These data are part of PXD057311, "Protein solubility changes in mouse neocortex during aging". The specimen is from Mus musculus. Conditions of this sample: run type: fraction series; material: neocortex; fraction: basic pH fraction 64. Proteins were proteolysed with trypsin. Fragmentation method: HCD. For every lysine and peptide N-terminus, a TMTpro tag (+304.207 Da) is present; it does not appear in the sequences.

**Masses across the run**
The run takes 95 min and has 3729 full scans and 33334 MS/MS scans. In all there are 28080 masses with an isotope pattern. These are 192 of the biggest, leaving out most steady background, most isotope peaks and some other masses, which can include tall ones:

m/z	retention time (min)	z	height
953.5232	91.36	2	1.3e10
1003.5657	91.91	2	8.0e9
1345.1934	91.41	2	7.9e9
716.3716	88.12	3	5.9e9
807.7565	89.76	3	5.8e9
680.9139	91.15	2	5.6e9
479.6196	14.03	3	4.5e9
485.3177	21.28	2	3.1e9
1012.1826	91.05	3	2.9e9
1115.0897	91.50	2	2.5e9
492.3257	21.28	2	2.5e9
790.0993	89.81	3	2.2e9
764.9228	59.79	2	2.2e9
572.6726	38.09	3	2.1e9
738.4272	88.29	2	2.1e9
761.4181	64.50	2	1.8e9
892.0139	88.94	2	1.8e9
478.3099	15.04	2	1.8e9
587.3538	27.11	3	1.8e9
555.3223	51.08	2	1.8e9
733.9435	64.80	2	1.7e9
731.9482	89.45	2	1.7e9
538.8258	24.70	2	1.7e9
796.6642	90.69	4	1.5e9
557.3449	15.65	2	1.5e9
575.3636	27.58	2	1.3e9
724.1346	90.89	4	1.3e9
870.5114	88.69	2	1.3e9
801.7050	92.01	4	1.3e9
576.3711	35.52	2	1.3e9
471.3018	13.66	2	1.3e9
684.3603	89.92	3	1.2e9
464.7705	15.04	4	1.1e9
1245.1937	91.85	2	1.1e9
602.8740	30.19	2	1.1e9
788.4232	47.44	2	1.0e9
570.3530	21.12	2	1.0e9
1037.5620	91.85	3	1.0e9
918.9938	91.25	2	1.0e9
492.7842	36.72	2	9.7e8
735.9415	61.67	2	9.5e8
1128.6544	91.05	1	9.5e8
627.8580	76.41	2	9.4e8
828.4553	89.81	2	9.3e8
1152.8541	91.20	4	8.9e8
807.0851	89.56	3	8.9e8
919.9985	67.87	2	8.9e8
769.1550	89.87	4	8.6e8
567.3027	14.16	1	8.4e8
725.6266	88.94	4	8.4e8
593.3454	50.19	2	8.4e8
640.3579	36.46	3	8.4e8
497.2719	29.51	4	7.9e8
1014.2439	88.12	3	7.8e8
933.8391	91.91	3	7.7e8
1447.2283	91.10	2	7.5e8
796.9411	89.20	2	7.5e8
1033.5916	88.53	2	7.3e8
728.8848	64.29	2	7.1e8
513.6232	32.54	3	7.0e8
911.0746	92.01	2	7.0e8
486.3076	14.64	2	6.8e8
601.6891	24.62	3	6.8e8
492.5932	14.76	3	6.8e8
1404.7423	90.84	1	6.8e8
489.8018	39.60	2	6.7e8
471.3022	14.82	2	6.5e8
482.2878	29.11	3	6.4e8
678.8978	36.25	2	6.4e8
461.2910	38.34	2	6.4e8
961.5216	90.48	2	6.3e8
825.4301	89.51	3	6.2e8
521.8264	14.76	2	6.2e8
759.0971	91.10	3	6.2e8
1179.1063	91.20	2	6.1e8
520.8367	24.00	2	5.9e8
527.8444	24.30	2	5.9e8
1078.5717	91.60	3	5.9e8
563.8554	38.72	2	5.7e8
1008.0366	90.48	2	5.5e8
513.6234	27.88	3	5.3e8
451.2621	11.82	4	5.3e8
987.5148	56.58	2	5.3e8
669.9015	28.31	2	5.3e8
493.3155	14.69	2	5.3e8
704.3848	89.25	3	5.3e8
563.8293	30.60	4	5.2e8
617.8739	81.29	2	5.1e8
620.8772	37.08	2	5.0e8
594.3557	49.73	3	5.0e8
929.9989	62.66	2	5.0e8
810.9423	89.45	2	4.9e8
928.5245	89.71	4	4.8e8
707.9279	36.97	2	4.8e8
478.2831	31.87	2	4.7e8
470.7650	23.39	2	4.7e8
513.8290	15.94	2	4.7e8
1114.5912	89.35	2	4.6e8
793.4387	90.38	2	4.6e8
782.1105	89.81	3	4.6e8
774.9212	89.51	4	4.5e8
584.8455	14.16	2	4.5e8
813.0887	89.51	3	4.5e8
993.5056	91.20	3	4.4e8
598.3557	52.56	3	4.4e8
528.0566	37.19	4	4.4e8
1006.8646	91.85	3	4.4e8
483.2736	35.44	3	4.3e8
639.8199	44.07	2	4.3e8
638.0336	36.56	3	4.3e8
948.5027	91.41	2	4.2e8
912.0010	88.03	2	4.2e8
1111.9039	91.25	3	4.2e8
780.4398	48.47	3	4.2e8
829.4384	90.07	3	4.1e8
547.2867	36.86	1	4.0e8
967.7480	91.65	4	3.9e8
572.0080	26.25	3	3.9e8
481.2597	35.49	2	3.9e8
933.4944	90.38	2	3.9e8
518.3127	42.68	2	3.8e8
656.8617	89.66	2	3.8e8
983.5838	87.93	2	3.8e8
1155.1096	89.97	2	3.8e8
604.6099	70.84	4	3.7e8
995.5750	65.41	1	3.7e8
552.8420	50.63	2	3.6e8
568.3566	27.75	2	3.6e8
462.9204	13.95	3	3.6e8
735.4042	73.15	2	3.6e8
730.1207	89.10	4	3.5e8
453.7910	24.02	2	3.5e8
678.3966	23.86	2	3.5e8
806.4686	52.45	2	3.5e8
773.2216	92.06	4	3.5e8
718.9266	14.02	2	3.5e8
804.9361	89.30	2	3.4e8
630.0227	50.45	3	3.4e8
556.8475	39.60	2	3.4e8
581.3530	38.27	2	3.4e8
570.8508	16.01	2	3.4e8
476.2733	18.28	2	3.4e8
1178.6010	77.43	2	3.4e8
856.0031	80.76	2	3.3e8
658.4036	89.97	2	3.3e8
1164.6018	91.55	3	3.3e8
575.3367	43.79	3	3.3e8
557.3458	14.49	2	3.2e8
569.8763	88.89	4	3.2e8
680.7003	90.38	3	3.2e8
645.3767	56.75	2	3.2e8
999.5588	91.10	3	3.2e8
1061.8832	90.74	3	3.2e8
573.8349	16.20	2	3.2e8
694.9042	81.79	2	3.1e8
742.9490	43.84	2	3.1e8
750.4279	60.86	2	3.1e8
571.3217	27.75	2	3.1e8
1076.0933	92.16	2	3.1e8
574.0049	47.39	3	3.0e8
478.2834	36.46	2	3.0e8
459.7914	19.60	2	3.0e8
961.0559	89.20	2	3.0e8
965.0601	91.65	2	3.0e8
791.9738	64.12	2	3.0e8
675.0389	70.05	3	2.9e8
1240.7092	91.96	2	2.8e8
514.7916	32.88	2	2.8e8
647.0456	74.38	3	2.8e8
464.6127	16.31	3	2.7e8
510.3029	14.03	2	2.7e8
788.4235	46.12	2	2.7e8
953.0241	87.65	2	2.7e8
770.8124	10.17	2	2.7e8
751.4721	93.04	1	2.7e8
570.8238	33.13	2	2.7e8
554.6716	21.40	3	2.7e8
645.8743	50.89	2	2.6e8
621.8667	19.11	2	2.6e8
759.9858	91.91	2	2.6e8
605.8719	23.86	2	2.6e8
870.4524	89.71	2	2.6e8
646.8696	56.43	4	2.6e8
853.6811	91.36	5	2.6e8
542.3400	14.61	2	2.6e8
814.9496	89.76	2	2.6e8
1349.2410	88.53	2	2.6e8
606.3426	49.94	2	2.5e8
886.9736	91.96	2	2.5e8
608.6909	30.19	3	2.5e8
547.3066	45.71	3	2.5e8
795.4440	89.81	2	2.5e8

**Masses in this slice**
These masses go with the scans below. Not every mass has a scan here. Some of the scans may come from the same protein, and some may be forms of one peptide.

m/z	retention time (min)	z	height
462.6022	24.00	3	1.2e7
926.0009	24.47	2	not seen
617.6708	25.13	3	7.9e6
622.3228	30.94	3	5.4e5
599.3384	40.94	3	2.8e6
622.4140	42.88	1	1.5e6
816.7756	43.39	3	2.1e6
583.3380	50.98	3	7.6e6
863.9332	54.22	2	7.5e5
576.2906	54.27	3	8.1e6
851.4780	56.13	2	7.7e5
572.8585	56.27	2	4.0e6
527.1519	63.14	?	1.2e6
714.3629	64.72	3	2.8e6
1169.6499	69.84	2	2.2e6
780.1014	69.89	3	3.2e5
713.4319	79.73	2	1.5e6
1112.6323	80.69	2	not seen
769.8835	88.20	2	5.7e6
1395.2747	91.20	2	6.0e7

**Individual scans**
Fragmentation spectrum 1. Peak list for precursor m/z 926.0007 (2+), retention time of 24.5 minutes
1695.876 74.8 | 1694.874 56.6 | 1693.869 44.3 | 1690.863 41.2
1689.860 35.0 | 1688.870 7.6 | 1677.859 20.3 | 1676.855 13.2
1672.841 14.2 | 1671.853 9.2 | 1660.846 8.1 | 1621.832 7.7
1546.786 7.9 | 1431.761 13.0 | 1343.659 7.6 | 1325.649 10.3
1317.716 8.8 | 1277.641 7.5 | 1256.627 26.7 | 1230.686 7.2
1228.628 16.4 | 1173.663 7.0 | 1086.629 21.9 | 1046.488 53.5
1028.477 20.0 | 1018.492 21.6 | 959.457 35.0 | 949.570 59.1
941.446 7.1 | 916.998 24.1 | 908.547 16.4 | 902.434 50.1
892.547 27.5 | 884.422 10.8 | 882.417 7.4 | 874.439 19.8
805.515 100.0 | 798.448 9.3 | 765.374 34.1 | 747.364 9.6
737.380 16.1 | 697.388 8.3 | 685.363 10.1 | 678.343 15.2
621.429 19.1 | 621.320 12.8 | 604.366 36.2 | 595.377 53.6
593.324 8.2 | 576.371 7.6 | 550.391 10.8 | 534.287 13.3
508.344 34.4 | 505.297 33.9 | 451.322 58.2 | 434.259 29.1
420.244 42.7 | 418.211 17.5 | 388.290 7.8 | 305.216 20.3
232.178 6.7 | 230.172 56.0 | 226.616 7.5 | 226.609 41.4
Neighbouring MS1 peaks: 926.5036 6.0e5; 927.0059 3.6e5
Suggested sequence: DNSGSHGSPISGK, probability 99%
Fragment ions: 305.22 -> cleaved tag, 420.24 -> b1, 451.32 -> y1, 508.34 -> y2, 534.29 -> b2, 593.32 -> a3, 595.38 -> y3, 621.32 -> b3, 678.34 -> b4, 737.38 -> a5, 747.36 -> b5-H2O, 765.37 -> b5, 805.52 -> y5, 874.44 -> a6, 884.42 -> b6-H2O, 892.55 -> y6, 902.43 -> b6, 917.00 -> prec-H2O++, 941.45 -> b7-H2O, 949.57 -> y7, 959.46 -> b7, 1018.49 -> a8, 1028.48 -> b8-H2O, 1046.49 -> b8, 1086.63 -> y8, 1173.66 -> y9, 1228.63 -> a10, 1230.69 -> y10, 1256.63 -> b10, 1317.72 -> y11, 1325.65 -> b11-H2O, 1343.66 -> b11, 1431.76 -> y12

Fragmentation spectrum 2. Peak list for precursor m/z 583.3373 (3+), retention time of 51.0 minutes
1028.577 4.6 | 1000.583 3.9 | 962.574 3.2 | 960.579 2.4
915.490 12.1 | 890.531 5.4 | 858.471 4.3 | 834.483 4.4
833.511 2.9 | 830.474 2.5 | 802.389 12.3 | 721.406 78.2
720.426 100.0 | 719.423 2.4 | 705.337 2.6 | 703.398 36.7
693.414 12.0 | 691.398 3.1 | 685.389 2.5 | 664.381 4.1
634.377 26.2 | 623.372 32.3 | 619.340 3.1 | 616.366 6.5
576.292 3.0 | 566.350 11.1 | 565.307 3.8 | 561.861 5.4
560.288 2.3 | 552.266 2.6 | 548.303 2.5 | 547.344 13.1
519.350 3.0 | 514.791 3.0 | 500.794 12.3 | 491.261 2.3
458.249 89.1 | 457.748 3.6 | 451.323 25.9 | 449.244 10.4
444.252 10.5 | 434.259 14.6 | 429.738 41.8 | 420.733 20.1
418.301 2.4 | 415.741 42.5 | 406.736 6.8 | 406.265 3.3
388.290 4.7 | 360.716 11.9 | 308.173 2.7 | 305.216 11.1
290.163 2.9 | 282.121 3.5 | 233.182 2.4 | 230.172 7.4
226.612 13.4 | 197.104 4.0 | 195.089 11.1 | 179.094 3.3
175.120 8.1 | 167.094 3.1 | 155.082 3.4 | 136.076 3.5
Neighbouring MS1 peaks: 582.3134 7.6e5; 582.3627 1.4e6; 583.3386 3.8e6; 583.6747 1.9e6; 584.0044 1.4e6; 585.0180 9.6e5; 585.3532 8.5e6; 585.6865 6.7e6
Suggested sequence: EISSHGLPGDK, probability 99%
Fragment ions: 155.08 -> internal-PG, 167.09 -> internal-HG-CO, 195.09 -> internal-HG, 282.12 -> internal-SHG, 305.22 -> cleaved tag, 308.17 -> internal-HGL, 360.72 -> y4++, 406.27 -> a1, 420.73 -> b5-H2O++, 429.74 -> b5++, 434.26 -> b1, 449.24 -> b6-H2O++, 451.32 -> y1, 458.25 -> b6++, 514.79 -> b7++, 519.35 -> a2, 547.34 -> b2, 566.35 -> y2, 616.37 -> b3-H2O, 623.37 -> y3, 634.38 -> b3, 693.41 -> a4, 703.40 -> b4-H2O, 720.43 -> y4, 721.41 -> b4, 830.47 -> a5, 833.51 -> y5, 858.47 -> b5, 890.53 -> y6, 915.49 -> b6, 1000.58 -> a7, 1028.58 -> b7

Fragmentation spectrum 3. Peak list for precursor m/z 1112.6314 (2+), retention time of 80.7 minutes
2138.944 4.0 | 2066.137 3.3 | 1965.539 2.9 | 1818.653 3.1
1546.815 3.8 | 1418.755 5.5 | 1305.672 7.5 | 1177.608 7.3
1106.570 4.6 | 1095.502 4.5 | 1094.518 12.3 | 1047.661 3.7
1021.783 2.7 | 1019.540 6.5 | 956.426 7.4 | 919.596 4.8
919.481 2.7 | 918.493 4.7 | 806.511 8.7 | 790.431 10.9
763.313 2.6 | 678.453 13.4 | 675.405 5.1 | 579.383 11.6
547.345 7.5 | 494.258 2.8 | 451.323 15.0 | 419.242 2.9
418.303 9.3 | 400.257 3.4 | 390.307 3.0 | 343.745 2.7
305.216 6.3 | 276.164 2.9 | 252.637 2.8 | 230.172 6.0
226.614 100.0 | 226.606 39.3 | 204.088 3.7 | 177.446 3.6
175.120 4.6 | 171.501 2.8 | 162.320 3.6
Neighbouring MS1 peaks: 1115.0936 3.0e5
Suggested sequence: LEQDQTSAQLQVQK, probability 99%
Fragment ions: 305.22 -> cleaved tag, 390.31 -> a1, 418.30 -> b1, 451.32 -> y1, 547.35 -> b2, 579.38 -> y2, 675.41 -> b3, 678.45 -> y3, 790.43 -> b4, 806.51 -> y4, 918.49 -> b5, 919.60 -> y5, 1019.54 -> b6, 1047.66 -> y6, 1106.57 -> b7, 1177.61 -> b8, 1305.67 -> b9, 1418.76 -> b10, 1546.82 -> b11

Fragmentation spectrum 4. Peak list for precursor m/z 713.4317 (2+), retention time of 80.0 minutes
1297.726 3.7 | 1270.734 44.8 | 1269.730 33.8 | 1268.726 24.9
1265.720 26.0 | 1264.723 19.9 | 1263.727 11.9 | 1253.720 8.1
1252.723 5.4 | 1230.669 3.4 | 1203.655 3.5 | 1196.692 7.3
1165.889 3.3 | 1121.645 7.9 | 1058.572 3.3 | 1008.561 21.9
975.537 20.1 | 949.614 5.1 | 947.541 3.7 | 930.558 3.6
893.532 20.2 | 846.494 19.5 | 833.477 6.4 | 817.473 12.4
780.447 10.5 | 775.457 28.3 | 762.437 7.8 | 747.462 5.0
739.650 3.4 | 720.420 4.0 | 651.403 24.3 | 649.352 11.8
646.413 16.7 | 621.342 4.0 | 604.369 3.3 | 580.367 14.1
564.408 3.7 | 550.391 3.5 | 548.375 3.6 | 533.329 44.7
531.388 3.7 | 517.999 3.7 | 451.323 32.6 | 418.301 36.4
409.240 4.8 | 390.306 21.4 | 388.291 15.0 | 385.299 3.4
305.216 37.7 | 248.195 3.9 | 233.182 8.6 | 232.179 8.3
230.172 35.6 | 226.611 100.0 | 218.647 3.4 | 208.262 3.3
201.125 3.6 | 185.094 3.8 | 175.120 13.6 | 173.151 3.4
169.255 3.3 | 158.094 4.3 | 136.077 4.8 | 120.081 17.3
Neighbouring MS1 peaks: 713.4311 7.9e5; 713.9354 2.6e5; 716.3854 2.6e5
Suggested sequence: IDLEAEK, probability 99%
Fragment ions: 305.22 -> cleaved tag, 390.31 -> a1, 418.30 -> b1, 451.32 -> y1, 533.33 -> b2, 580.37 -> y2, 646.41 -> b3, 651.40 -> y3, 747.46 -> a4, 762.44 -> y4-H2O, 775.46 -> b4, 780.45 -> y4, 846.49 -> b5, 893.53 -> y5, 947.54 -> a6, 975.54 -> b6, 1008.56 -> y6

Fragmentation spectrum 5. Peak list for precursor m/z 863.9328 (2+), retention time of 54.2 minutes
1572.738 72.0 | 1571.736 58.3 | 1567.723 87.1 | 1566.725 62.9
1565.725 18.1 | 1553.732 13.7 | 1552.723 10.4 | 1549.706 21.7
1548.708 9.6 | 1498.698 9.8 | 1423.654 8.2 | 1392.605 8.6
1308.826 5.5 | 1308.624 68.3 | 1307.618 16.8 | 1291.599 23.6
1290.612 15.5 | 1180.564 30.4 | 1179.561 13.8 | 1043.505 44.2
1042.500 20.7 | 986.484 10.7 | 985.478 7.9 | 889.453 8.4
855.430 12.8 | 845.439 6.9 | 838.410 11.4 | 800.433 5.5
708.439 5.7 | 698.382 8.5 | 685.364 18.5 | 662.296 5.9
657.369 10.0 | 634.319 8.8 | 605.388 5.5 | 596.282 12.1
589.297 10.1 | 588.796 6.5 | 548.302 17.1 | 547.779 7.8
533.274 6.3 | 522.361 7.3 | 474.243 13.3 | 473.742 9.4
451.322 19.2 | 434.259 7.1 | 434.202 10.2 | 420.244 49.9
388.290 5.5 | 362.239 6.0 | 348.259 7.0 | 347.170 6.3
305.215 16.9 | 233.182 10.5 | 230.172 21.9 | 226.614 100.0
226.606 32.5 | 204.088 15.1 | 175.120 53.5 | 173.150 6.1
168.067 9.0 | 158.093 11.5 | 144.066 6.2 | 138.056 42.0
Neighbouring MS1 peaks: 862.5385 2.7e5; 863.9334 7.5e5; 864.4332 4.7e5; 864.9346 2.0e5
Suggested sequence: DQHGFGFTVSGDR, probability 99%
Fragment ions: 158.09 -> y1-NH3, 175.12 -> y1, 305.22 -> cleaved tag, 347.17 -> y3, 420.24 -> b1, 434.20 -> y4, 473.74 -> b6++, 533.27 -> y5, 548.30 -> b2, 588.80 -> b8-H2O++, 634.32 -> y6, 657.37 -> a3, 685.36 -> b3, 838.41 -> y8, 889.45 -> b5, 985.48 -> y9, 1042.50 -> y10, 1179.56 -> y11, 1307.62 -> y12

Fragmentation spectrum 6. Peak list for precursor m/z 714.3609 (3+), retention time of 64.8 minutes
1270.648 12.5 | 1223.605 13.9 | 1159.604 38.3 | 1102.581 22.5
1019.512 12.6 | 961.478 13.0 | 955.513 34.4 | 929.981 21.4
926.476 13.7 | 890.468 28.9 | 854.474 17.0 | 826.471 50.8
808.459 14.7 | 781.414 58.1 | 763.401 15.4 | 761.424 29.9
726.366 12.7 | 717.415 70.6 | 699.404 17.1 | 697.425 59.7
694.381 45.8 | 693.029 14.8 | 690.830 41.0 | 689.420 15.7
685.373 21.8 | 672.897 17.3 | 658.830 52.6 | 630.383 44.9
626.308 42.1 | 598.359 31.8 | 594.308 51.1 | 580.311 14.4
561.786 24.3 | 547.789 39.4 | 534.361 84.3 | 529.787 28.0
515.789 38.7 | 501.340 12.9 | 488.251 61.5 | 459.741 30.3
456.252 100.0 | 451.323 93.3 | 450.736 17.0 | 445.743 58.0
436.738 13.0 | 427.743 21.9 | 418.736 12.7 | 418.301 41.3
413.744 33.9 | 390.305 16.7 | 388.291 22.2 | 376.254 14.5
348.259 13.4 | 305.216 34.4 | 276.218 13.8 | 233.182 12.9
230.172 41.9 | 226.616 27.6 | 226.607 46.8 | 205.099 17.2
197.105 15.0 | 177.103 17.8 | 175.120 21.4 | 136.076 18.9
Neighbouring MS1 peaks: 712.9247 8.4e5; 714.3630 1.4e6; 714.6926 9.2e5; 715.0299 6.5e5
Suggested sequence: LM[Oxidation]ESHGFEEYM[Oxidation]K, probability 99%
Fragment ions: 136.08 -> immonium Y, 305.22 -> cleaved tag, 390.31 -> a1, 418.30 -> b1, 450.74 -> b5-H2O++, 451.32 -> y1, 459.74 -> b5++, 488.25 -> b6++, 501.34 -> b2-CH4SO, 534.36 -> y2-CH4SO, 561.79 -> b7++, 598.36 -> y2, 626.31 -> b8++, 630.38 -> b3-CH4SO, 690.83 -> b9++, 693.03 -> prec-CH4SO+++, 694.38 -> b3, 697.43 -> y3-CH4SO, 717.42 -> b4-CH4SO, 761.42 -> y3, 763.40 -> b4-H2O, 781.41 -> b4, 826.47 -> y4-CH4SO, 854.47 -> b5-CH4SO, 890.47 -> y4, 955.51 -> y5-CH4SO, 1019.51 -> y5, 1102.58 -> y6-CH4SO, 1159.60 -> y7-CH4SO, 1223.61 -> y7

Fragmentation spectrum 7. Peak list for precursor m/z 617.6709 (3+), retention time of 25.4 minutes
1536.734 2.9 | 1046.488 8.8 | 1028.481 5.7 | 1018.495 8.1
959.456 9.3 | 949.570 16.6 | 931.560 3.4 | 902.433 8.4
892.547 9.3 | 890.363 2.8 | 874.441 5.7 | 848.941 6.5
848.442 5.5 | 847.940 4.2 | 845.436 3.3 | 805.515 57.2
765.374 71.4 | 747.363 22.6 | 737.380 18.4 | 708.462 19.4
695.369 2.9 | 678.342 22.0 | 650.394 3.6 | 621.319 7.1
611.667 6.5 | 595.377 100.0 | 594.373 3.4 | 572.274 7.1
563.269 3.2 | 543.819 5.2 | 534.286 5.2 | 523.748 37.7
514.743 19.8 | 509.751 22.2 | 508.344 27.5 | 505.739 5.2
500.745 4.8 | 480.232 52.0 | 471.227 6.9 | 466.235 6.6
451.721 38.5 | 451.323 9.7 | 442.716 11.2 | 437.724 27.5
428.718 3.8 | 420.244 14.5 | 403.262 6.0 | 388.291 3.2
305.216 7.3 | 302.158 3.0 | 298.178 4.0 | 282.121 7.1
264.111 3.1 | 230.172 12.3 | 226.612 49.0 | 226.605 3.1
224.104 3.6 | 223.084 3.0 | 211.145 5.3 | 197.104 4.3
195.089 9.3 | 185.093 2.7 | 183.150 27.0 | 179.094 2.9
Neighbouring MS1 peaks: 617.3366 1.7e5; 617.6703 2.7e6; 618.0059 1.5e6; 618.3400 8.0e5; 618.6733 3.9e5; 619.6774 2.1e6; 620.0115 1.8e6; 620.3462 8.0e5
The same neutral mass as scan 1, at another charge. The peaks in common include scan 1's b7, b8, y1, y2, y3, y5, y6 and y7.
Suggested sequence: DNSGSHGSPISGK, probability 99%
Fragment ions: 183.15 -> internal-PI-CO, 185.09 -> internal-SP, 195.09 -> internal-HG, 211.15 -> internal-PI, 264.11 -> internal-GSH-H2O, 282.12 -> internal-GSH, 298.18 -> internal-SPI, 305.22 -> cleaved tag, 403.26 -> y5++, 420.24 -> b1, 442.72 -> b6-H2O++, 451.32 -> y1, 451.72 -> b6++, 471.23 -> b7-H2O++, 480.23 -> b7++, 508.34 -> y2, 514.74 -> b8-H2O++, 523.75 -> b8++, 534.29 -> b2, 543.82 -> y8++, 563.27 -> b9-H2O++, 572.27 -> b9++, 595.38 -> y3, 611.67 -> prec-H2O+++, 621.32 -> b3, 678.34 -> b4, 708.46 -> y4, 737.38 -> a5, 747.36 -> b5-H2O, 765.37 -> b5, 805.52 -> y5, 874.44 -> a6, 892.55 -> y6, 902.43 -> b6, 931.56 -> y7-H2O, 949.57 -> y7, 959.46 -> b7, 1018.50 -> a8, 1028.48 -> b8-H2O, 1046.49 -> b8

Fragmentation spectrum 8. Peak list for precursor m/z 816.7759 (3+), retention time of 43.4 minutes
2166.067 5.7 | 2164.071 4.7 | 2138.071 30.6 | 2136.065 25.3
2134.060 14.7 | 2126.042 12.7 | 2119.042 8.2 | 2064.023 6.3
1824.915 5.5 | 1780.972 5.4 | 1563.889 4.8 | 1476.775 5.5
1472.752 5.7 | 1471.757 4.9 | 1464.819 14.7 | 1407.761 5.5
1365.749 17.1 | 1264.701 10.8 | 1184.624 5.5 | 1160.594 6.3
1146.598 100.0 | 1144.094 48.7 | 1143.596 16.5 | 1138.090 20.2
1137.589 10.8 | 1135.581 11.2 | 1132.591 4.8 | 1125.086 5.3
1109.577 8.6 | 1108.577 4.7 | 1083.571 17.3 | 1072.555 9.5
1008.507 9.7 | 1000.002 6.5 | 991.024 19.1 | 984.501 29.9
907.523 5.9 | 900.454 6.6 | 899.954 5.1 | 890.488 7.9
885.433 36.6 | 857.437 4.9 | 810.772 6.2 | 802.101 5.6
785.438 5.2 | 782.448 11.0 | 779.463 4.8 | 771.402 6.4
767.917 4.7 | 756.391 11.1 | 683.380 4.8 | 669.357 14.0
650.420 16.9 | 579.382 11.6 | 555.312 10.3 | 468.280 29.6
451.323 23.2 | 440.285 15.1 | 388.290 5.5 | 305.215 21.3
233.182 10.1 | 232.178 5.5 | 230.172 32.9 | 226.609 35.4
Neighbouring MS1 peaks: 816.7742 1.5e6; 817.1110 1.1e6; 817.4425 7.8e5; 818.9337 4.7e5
Suggested sequence: YSNSEVVTGSGRQEAQK, probability 99%
Fragment ions: 305.22 -> cleaved tag, 440.29 -> a1, 451.32 -> y1, 468.28 -> b1, 555.31 -> b2, 579.38 -> y2, 650.42 -> y3, 669.36 -> b3, 683.38 -> y10++, 756.39 -> b4, 771.40 -> b12++, 779.46 -> y4, 782.45 -> y12++, 810.77 -> prec-H2O+++, 857.44 -> a5, 885.43 -> b5, 890.49 -> y14++, 899.95 -> b14++, 900.45 -> b14++ M+1, 907.52 -> y5, 984.50 -> b6, 991.02 -> y16++, 1083.57 -> b7, 1184.62 -> b8, 1264.70 -> y9, 1365.75 -> y10, 1464.82 -> y11, 1563.89 -> y12

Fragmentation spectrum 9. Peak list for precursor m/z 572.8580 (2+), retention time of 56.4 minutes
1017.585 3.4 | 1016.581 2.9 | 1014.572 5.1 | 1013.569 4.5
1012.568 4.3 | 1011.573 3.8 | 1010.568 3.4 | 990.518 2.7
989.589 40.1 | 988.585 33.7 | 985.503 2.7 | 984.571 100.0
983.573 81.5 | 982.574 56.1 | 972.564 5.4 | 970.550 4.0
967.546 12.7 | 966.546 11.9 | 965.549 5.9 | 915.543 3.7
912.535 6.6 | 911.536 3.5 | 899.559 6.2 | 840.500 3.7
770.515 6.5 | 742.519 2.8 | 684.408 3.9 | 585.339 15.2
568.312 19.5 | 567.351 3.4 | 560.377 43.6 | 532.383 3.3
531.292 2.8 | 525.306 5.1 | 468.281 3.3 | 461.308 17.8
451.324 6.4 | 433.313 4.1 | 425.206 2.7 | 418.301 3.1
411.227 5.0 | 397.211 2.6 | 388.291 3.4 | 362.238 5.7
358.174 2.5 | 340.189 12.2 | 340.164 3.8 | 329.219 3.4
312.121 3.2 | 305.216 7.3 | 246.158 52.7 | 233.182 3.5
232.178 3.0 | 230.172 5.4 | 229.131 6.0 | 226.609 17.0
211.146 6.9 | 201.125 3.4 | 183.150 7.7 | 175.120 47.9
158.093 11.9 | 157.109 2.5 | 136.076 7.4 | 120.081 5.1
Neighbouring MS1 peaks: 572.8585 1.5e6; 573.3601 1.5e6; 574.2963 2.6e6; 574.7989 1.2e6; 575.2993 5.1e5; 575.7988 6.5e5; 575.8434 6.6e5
Suggested sequence: GVVPLEAR, probability 99%
Fragment ions: 157.11 -> y1-H2O, 158.09 -> y1-NH3, 175.12 -> y1, 229.13 -> y2-NH3, 246.16 -> y2, 305.22 -> cleaved tag, 340.19 -> internal-PLE, 358.17 -> y3-NH3, 362.24 -> b1, 411.23 -> internal-PLEA, 433.31 -> a2, 461.31 -> b2, 532.38 -> a3, 560.38 -> b3, 568.31 -> y5-NH3, 585.34 -> y5, 684.41 -> y6, 742.52 -> a5, 770.52 -> b5, 899.56 -> b6

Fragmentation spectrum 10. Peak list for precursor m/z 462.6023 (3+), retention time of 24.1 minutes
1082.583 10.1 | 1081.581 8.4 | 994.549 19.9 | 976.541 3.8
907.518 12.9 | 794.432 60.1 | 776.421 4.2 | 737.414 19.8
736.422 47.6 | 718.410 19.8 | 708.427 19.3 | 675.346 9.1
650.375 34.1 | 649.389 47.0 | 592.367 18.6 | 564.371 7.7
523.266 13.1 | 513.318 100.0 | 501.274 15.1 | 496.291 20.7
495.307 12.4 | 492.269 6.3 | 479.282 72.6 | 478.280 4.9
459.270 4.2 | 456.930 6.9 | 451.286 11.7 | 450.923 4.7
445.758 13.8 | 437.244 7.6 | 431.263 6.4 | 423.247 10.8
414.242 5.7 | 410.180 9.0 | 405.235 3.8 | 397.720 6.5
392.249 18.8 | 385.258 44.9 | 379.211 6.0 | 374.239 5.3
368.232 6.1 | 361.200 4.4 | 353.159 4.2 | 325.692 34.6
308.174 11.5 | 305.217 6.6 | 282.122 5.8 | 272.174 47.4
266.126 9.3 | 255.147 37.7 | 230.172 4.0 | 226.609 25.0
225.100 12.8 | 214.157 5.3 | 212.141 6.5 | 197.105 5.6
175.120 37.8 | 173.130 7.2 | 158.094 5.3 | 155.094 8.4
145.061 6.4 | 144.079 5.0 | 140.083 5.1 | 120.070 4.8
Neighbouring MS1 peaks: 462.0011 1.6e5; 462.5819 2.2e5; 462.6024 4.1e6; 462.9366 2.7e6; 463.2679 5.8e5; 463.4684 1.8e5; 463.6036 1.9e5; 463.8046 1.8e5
Suggested sequence: SSLGSHQLPR, probability 99%
Fragment ions: 145.06 -> internal-GS, 158.09 -> y1-NH3, 175.12 -> y1, 197.11 -> internal-SH-CO, 225.10 -> internal-SH, 255.15 -> y2-NH3, 266.13 -> internal-HQ, 272.17 -> y2, 282.12 -> internal-GSH, 305.22 -> cleaved tag, 325.69 -> y5++, 353.16 -> internal-SHQ, 368.23 -> y3-NH3, 379.21 -> internal-HQL, 385.26 -> y3, 392.25 -> b1, 397.72 -> y7++, 410.18 -> internal-GSHQ, 437.24 -> b6++, 451.29 -> a2, 456.93 -> prec-NH3+++, 479.28 -> b2, 492.27 -> b7-H2O++, 495.31 -> y4-H2O, 496.29 -> y4-NH3, 501.27 -> b7++, 513.32 -> y4, 564.37 -> a3, 592.37 -> b3, 649.39 -> b4, 650.38 -> y5, 708.43 -> a5, 718.41 -> b5-H2O, 736.42 -> b5, 737.41 -> y6, 776.42 -> y7-H2O, 794.43 -> y7, 907.52 -> y8, 976.54 -> y9-H2O, 994.55 -> y9

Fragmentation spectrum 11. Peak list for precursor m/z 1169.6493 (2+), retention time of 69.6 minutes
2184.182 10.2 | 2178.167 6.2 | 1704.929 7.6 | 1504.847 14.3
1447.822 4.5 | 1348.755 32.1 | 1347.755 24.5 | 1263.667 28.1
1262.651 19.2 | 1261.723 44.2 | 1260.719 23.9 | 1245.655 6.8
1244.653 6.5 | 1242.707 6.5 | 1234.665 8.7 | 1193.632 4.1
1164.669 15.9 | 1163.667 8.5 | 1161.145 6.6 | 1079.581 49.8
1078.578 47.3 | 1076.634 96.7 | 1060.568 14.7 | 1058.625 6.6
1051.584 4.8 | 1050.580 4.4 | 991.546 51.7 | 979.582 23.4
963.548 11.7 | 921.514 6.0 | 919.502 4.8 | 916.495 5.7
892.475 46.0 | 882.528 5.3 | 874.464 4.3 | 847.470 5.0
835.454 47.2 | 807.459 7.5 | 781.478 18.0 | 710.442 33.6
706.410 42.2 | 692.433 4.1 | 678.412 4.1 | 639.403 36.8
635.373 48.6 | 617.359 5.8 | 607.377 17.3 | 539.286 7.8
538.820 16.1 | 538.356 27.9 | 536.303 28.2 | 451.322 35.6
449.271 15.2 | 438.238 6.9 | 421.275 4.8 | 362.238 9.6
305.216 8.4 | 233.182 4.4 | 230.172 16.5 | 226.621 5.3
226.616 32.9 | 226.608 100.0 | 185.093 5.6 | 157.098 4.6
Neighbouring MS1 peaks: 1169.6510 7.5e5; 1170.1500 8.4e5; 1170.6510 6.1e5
Suggested sequence: GSSVAEGVSPSPPTAATSK, probability 99%
Fragment ions: 157.10 -> internal-GV, 185.09 -> internal-SP, 305.22 -> cleaved tag, 362.24 -> b1, 421.28 -> a2, 438.24 -> internal-PPTAA, 449.27 -> b2, 451.32 -> y1, 536.30 -> b3, 538.36 -> y2, 539.29 -> internal-PPTAAT, 607.38 -> a4, 617.36 -> b4-H2O, 635.37 -> b4, 639.40 -> y3, 678.41 -> a5, 692.43 -> y4-H2O, 706.41 -> b5, 710.44 -> y4, 781.48 -> y5, 807.46 -> a6, 835.45 -> b6, 874.46 -> b7-H2O, 882.53 -> y6, 892.48 -> b7, 963.55 -> a8, 979.58 -> y7, 991.55 -> b8, 1050.58 -> a9, 1051.58 -> a9 M+1, 1058.63 -> y8-H2O, 1060.57 -> b9-H2O, 1076.63 -> y8, 1078.58 -> b9, 1079.58 -> b9 M+1, 1161.15 -> prec-NH3++, 1163.67 -> y9, 1242.71 -> y10-H2O, 1244.65 -> b11-H2O, 1245.66 -> b11-H2O M+1, 1260.72 -> y10, 1347.76 -> y11, 1348.76 -> y11 M+1

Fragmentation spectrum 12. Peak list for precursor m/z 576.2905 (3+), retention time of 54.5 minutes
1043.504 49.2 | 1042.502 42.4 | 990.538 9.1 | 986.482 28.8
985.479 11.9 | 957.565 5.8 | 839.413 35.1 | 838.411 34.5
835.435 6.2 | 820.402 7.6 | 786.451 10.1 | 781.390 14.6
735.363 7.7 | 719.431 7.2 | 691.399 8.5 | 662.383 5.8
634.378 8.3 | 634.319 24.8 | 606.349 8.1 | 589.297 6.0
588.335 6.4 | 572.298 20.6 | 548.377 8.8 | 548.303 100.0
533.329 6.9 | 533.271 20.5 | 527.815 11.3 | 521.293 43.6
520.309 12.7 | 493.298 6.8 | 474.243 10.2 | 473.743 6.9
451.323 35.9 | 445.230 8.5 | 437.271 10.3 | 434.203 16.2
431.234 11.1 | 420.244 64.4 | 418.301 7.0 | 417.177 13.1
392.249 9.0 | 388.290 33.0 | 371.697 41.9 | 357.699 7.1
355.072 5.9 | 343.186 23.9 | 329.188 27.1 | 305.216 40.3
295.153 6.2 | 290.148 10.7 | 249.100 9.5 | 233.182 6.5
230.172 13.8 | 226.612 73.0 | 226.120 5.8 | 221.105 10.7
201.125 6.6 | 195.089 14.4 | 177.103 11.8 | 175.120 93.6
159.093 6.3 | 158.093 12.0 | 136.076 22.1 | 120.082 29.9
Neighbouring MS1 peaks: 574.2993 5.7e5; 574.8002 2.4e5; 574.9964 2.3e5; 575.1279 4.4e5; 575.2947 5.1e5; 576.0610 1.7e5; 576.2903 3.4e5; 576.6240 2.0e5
Same neutral mass as scan 5, in a different charge state and at about the same time. The peaks in common include that scan's b6++, y1, y4, y5, y6, y8, y9 and y10.
Suggested sequence: DQHGFGFTVSGDR, probability 99%
Fragment ions: 120.08 -> immonium F, 158.09 -> y1-NH3, 175.12 -> y1, 195.09 -> internal-HG, 201.13 -> internal-TV, 290.15 -> y2, 305.22 -> cleaved tag, 343.19 -> b3++, 371.70 -> b4++, 392.25 -> a1, 417.18 -> y4-NH3, 420.24 -> b1, 434.20 -> y4, 445.23 -> b5++, 473.74 -> b6++, 520.31 -> a2, 533.27 -> y5, 548.30 -> b2, 634.32 -> y6, 781.39 -> y7, 820.40 -> y8-H2O, 838.41 -> y8, 839.41 -> y8 M+1, 985.48 -> y9, 1042.50 -> y10, 1043.50 -> y10 M+1

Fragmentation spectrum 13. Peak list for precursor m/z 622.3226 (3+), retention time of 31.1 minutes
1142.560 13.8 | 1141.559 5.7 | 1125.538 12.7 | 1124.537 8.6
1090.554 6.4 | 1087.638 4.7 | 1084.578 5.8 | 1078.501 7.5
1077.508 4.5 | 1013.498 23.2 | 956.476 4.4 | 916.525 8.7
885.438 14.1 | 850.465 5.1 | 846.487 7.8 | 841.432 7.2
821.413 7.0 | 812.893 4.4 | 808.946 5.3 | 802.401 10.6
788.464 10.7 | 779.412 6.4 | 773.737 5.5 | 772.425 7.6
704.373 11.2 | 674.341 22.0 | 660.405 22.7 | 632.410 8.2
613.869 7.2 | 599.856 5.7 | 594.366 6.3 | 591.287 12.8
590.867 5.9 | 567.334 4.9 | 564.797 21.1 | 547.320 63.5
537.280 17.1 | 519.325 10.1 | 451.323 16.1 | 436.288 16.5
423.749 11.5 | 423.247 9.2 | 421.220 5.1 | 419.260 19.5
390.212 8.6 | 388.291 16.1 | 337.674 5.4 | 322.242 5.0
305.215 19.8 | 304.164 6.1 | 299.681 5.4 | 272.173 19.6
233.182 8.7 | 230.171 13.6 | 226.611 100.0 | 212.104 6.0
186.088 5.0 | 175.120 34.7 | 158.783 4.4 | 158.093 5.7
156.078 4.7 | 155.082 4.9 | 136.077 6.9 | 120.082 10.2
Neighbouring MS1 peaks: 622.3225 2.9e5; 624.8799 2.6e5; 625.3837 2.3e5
Suggested sequence: NQLQGAM[Oxidation]QHFSQR, probability 99%
Fragment ions: 120.08 -> immonium F, 158.09 -> y1-NH3, 175.12 -> y1, 305.22 -> cleaved tag, 337.67 -> y5++, 390.21 -> y3, 419.26 -> b1, 519.33 -> a2, 537.28 -> y4, 547.32 -> b2, 632.41 -> a3, 660.41 -> b3, 674.34 -> y5, 788.46 -> b4, 802.40 -> y6, 885.44 -> y7-CH4SO, 916.53 -> b6, 956.48 -> y8-CH4SO, 1013.50 -> y9-CH4SO, 1141.56 -> y10-CH4SO

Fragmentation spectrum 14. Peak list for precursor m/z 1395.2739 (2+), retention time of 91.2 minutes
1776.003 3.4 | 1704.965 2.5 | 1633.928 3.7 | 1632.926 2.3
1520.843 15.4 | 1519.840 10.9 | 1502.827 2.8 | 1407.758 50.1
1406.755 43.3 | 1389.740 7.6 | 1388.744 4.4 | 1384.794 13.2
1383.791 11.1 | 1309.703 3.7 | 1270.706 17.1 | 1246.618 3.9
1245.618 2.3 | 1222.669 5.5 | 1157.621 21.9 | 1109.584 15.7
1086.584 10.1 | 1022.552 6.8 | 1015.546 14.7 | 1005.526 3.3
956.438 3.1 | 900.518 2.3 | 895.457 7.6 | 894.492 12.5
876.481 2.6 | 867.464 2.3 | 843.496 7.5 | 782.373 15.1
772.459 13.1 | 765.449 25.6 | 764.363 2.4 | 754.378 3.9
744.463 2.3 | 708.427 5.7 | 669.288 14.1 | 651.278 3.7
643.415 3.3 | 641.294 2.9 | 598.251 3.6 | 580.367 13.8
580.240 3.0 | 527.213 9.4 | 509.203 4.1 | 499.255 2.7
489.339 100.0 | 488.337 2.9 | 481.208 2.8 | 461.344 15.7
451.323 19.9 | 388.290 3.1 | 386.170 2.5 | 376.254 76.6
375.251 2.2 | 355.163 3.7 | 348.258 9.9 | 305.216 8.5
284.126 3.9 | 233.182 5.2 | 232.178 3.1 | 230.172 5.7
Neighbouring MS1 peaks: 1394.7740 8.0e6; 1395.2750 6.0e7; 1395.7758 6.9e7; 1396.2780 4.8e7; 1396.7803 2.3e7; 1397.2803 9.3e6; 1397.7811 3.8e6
Suggested sequence: AIPGEAGDAAILPSLSQEGQEK, probability 99%
Fragment ions: 284.13 -> internal-PGE, 305.22 -> cleaved tag, 348.26 -> a1, 355.16 -> internal-PGEA, 376.25 -> b1, 451.32 -> y1, 461.34 -> a2, 489.34 -> b2, 527.21 -> internal-PGEAGD, 580.37 -> y2, 643.42 -> b4, 708.43 -> y3, 744.46 -> a5, 765.45 -> y4, 772.46 -> b5, 843.50 -> b6, 876.48 -> y5-H2O, 894.49 -> y5, 900.52 -> b7, 1005.53 -> y6-NH3, 1015.55 -> b8, 1022.55 -> y6, 1086.58 -> b9, 1109.58 -> y7, 1157.62 -> b10, 1222.67 -> y8, 1270.71 -> b11, 1309.70 -> y9, 1383.79 -> b12, 1384.79 -> b12 M+1, 1388.74 -> y10-H2O, 1389.74 -> y10-NH3, 1406.76 -> y10, 1407.76 -> y10 M+1, 1502.83 -> y11-NH3, 1519.84 -> y11, 1520.84 -> y11 M+1, 1632.93 -> y12, 1633.93 -> y12 M+1

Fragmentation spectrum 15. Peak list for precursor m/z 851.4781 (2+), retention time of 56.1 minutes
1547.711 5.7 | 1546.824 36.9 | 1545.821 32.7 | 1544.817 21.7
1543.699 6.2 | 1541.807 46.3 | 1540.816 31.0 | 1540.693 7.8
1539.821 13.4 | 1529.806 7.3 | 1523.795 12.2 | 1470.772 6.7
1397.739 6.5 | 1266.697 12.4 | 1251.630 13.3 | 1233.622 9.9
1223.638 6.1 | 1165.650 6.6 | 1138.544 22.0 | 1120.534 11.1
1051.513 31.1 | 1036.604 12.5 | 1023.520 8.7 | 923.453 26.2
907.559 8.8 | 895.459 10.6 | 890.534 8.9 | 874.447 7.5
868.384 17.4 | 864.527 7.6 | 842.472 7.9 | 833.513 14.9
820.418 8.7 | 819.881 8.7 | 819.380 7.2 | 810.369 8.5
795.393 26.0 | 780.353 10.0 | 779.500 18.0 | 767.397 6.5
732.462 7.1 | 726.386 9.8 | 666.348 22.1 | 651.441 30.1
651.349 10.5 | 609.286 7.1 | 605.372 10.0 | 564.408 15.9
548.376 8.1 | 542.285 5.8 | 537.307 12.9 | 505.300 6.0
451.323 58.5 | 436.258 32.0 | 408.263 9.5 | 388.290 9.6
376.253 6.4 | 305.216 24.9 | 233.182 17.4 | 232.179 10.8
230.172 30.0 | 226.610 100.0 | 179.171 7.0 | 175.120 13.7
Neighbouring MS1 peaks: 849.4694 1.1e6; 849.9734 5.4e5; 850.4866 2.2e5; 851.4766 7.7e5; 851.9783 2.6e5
Suggested sequence: MTEEQQSLK, probability 99%
Fragment ions: 305.22 -> cleaved tag, 408.26 -> a1, 436.26 -> b1, 451.32 -> y1, 537.31 -> b2, 564.41 -> y2, 651.44 -> y3, 666.35 -> b3, 767.40 -> a4, 779.50 -> y4, 795.39 -> b4, 842.47 -> prec-H2O++, 890.53 -> y5-NH3, 895.46 -> a5, 907.56 -> y5, 923.45 -> b5, 1023.52 -> a6, 1036.60 -> y6, 1051.51 -> b6, 1120.53 -> b7-H2O, 1138.54 -> b7, 1165.65 -> y7, 1223.64 -> a8, 1233.62 -> b8-H2O, 1251.63 -> b8, 1266.70 -> y8

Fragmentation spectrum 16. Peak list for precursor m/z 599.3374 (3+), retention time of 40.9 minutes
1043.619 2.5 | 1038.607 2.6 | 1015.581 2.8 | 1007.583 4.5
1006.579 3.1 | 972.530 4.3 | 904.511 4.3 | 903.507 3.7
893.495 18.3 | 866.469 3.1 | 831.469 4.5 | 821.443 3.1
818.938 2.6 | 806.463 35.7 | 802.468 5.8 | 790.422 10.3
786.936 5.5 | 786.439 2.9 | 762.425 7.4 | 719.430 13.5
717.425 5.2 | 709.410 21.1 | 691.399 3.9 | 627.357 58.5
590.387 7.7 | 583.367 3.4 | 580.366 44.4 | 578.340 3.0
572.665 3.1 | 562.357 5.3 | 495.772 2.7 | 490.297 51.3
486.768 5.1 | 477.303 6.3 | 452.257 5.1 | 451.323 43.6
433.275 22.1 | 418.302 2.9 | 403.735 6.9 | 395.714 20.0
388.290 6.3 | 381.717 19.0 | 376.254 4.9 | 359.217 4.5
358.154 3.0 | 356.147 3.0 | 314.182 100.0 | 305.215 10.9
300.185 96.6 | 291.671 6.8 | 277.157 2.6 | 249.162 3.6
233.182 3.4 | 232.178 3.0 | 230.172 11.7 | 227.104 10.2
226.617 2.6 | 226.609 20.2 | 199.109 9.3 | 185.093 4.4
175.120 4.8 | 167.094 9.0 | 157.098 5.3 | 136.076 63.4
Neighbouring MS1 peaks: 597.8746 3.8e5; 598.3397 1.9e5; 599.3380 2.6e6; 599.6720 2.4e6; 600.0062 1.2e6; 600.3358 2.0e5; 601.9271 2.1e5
Suggested sequence: QGHYLSPEEK, probability 99%
Fragment ions: 136.08 -> immonium Y, 157.10 -> internal-SP-CO, 185.09 -> internal-SP, 199.11 -> internal-PE-CO, 227.10 -> internal-PE, 249.16 -> internal-YL-CO, 277.16 -> internal-YL, 305.22 -> cleaved tag, 314.18 -> b3++, 356.15 -> internal-PEE, 358.15 -> internal-GHY, 395.71 -> b4++, 403.74 -> y4++, 433.28 -> b1, 451.32 -> y1, 452.26 -> b5++, 486.77 -> b6-H2O++, 490.30 -> b2, 495.77 -> b6++, 562.36 -> y2-H2O, 580.37 -> y2, 627.36 -> b3, 691.40 -> y3-H2O, 709.41 -> y3, 762.43 -> a4, 790.42 -> b4, 806.46 -> y4, 893.50 -> y5, 903.51 -> b5, 972.53 -> b6-H2O, 1006.58 -> y6
Likely co-fragmented peptide: ATLEM[Oxidation]VNHEK [z=3] - 477.30 -> b2, 590.39 -> b3, 717.43 -> y3, 719.43 -> b4, 831.47 -> y4, 866.47 -> b5

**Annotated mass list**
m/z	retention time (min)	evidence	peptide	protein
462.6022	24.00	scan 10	SSLGSHQLPR	Bag3
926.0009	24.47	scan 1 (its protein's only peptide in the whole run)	DNSGSHGSPISGK	Phyhipl (rests on one peptide)
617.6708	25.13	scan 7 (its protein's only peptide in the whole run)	DNSGSHGSPISGK	Phyhipl (rests on one peptide)
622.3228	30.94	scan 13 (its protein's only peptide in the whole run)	NQLQGAM[Oxidation]QHFSQR	Wwp2 (rests on one peptide)
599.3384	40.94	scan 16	QGHYLSPEEK	Dst
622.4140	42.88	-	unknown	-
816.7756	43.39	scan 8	YSNSEVVTGSGRQEAQK	Cyfip1
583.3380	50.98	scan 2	EISSHGLPGDK	Dst
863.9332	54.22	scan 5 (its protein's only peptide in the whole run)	DQHGFGFTVSGDR	Arhgef11 (rests on one peptide)
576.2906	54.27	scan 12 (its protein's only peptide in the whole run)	DQHGFGFTVSGDR	Arhgef11 (rests on one peptide)
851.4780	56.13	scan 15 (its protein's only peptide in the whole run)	MTEEQQSLK	Ift74 (rests on one peptide)
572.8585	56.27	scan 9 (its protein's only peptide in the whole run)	GVVPLEAR	Ndufb8 (rests on one peptide)
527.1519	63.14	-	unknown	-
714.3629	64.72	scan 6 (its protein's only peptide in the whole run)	LM[Oxidation]ESHGFEEYM[Oxidation]K	Fabp5 (rests on one peptide)
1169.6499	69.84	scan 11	GSSVAEGVSPSPPTAATSK	Mtcl3
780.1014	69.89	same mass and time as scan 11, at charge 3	GSSVAEGVSPSPPTAATSK	Mtcl3
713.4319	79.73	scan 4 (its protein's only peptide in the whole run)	IDLEAEK	Nhlrc2 (rests on one peptide)
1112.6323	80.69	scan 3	LEQDQTSAQLQVQK	Dst
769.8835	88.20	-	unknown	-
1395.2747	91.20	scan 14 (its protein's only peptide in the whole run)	AIPGEAGDAAILPSLSQEGQEK	Rmdn3 (rests on one peptide)

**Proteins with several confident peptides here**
- Scans 2, 3 and 16: 3 peptides of Dystonin (Dst, Q91ZU6). These scans cover residues 3807-3816, 4260-4270 and 5681-5694 of its 7393 residues.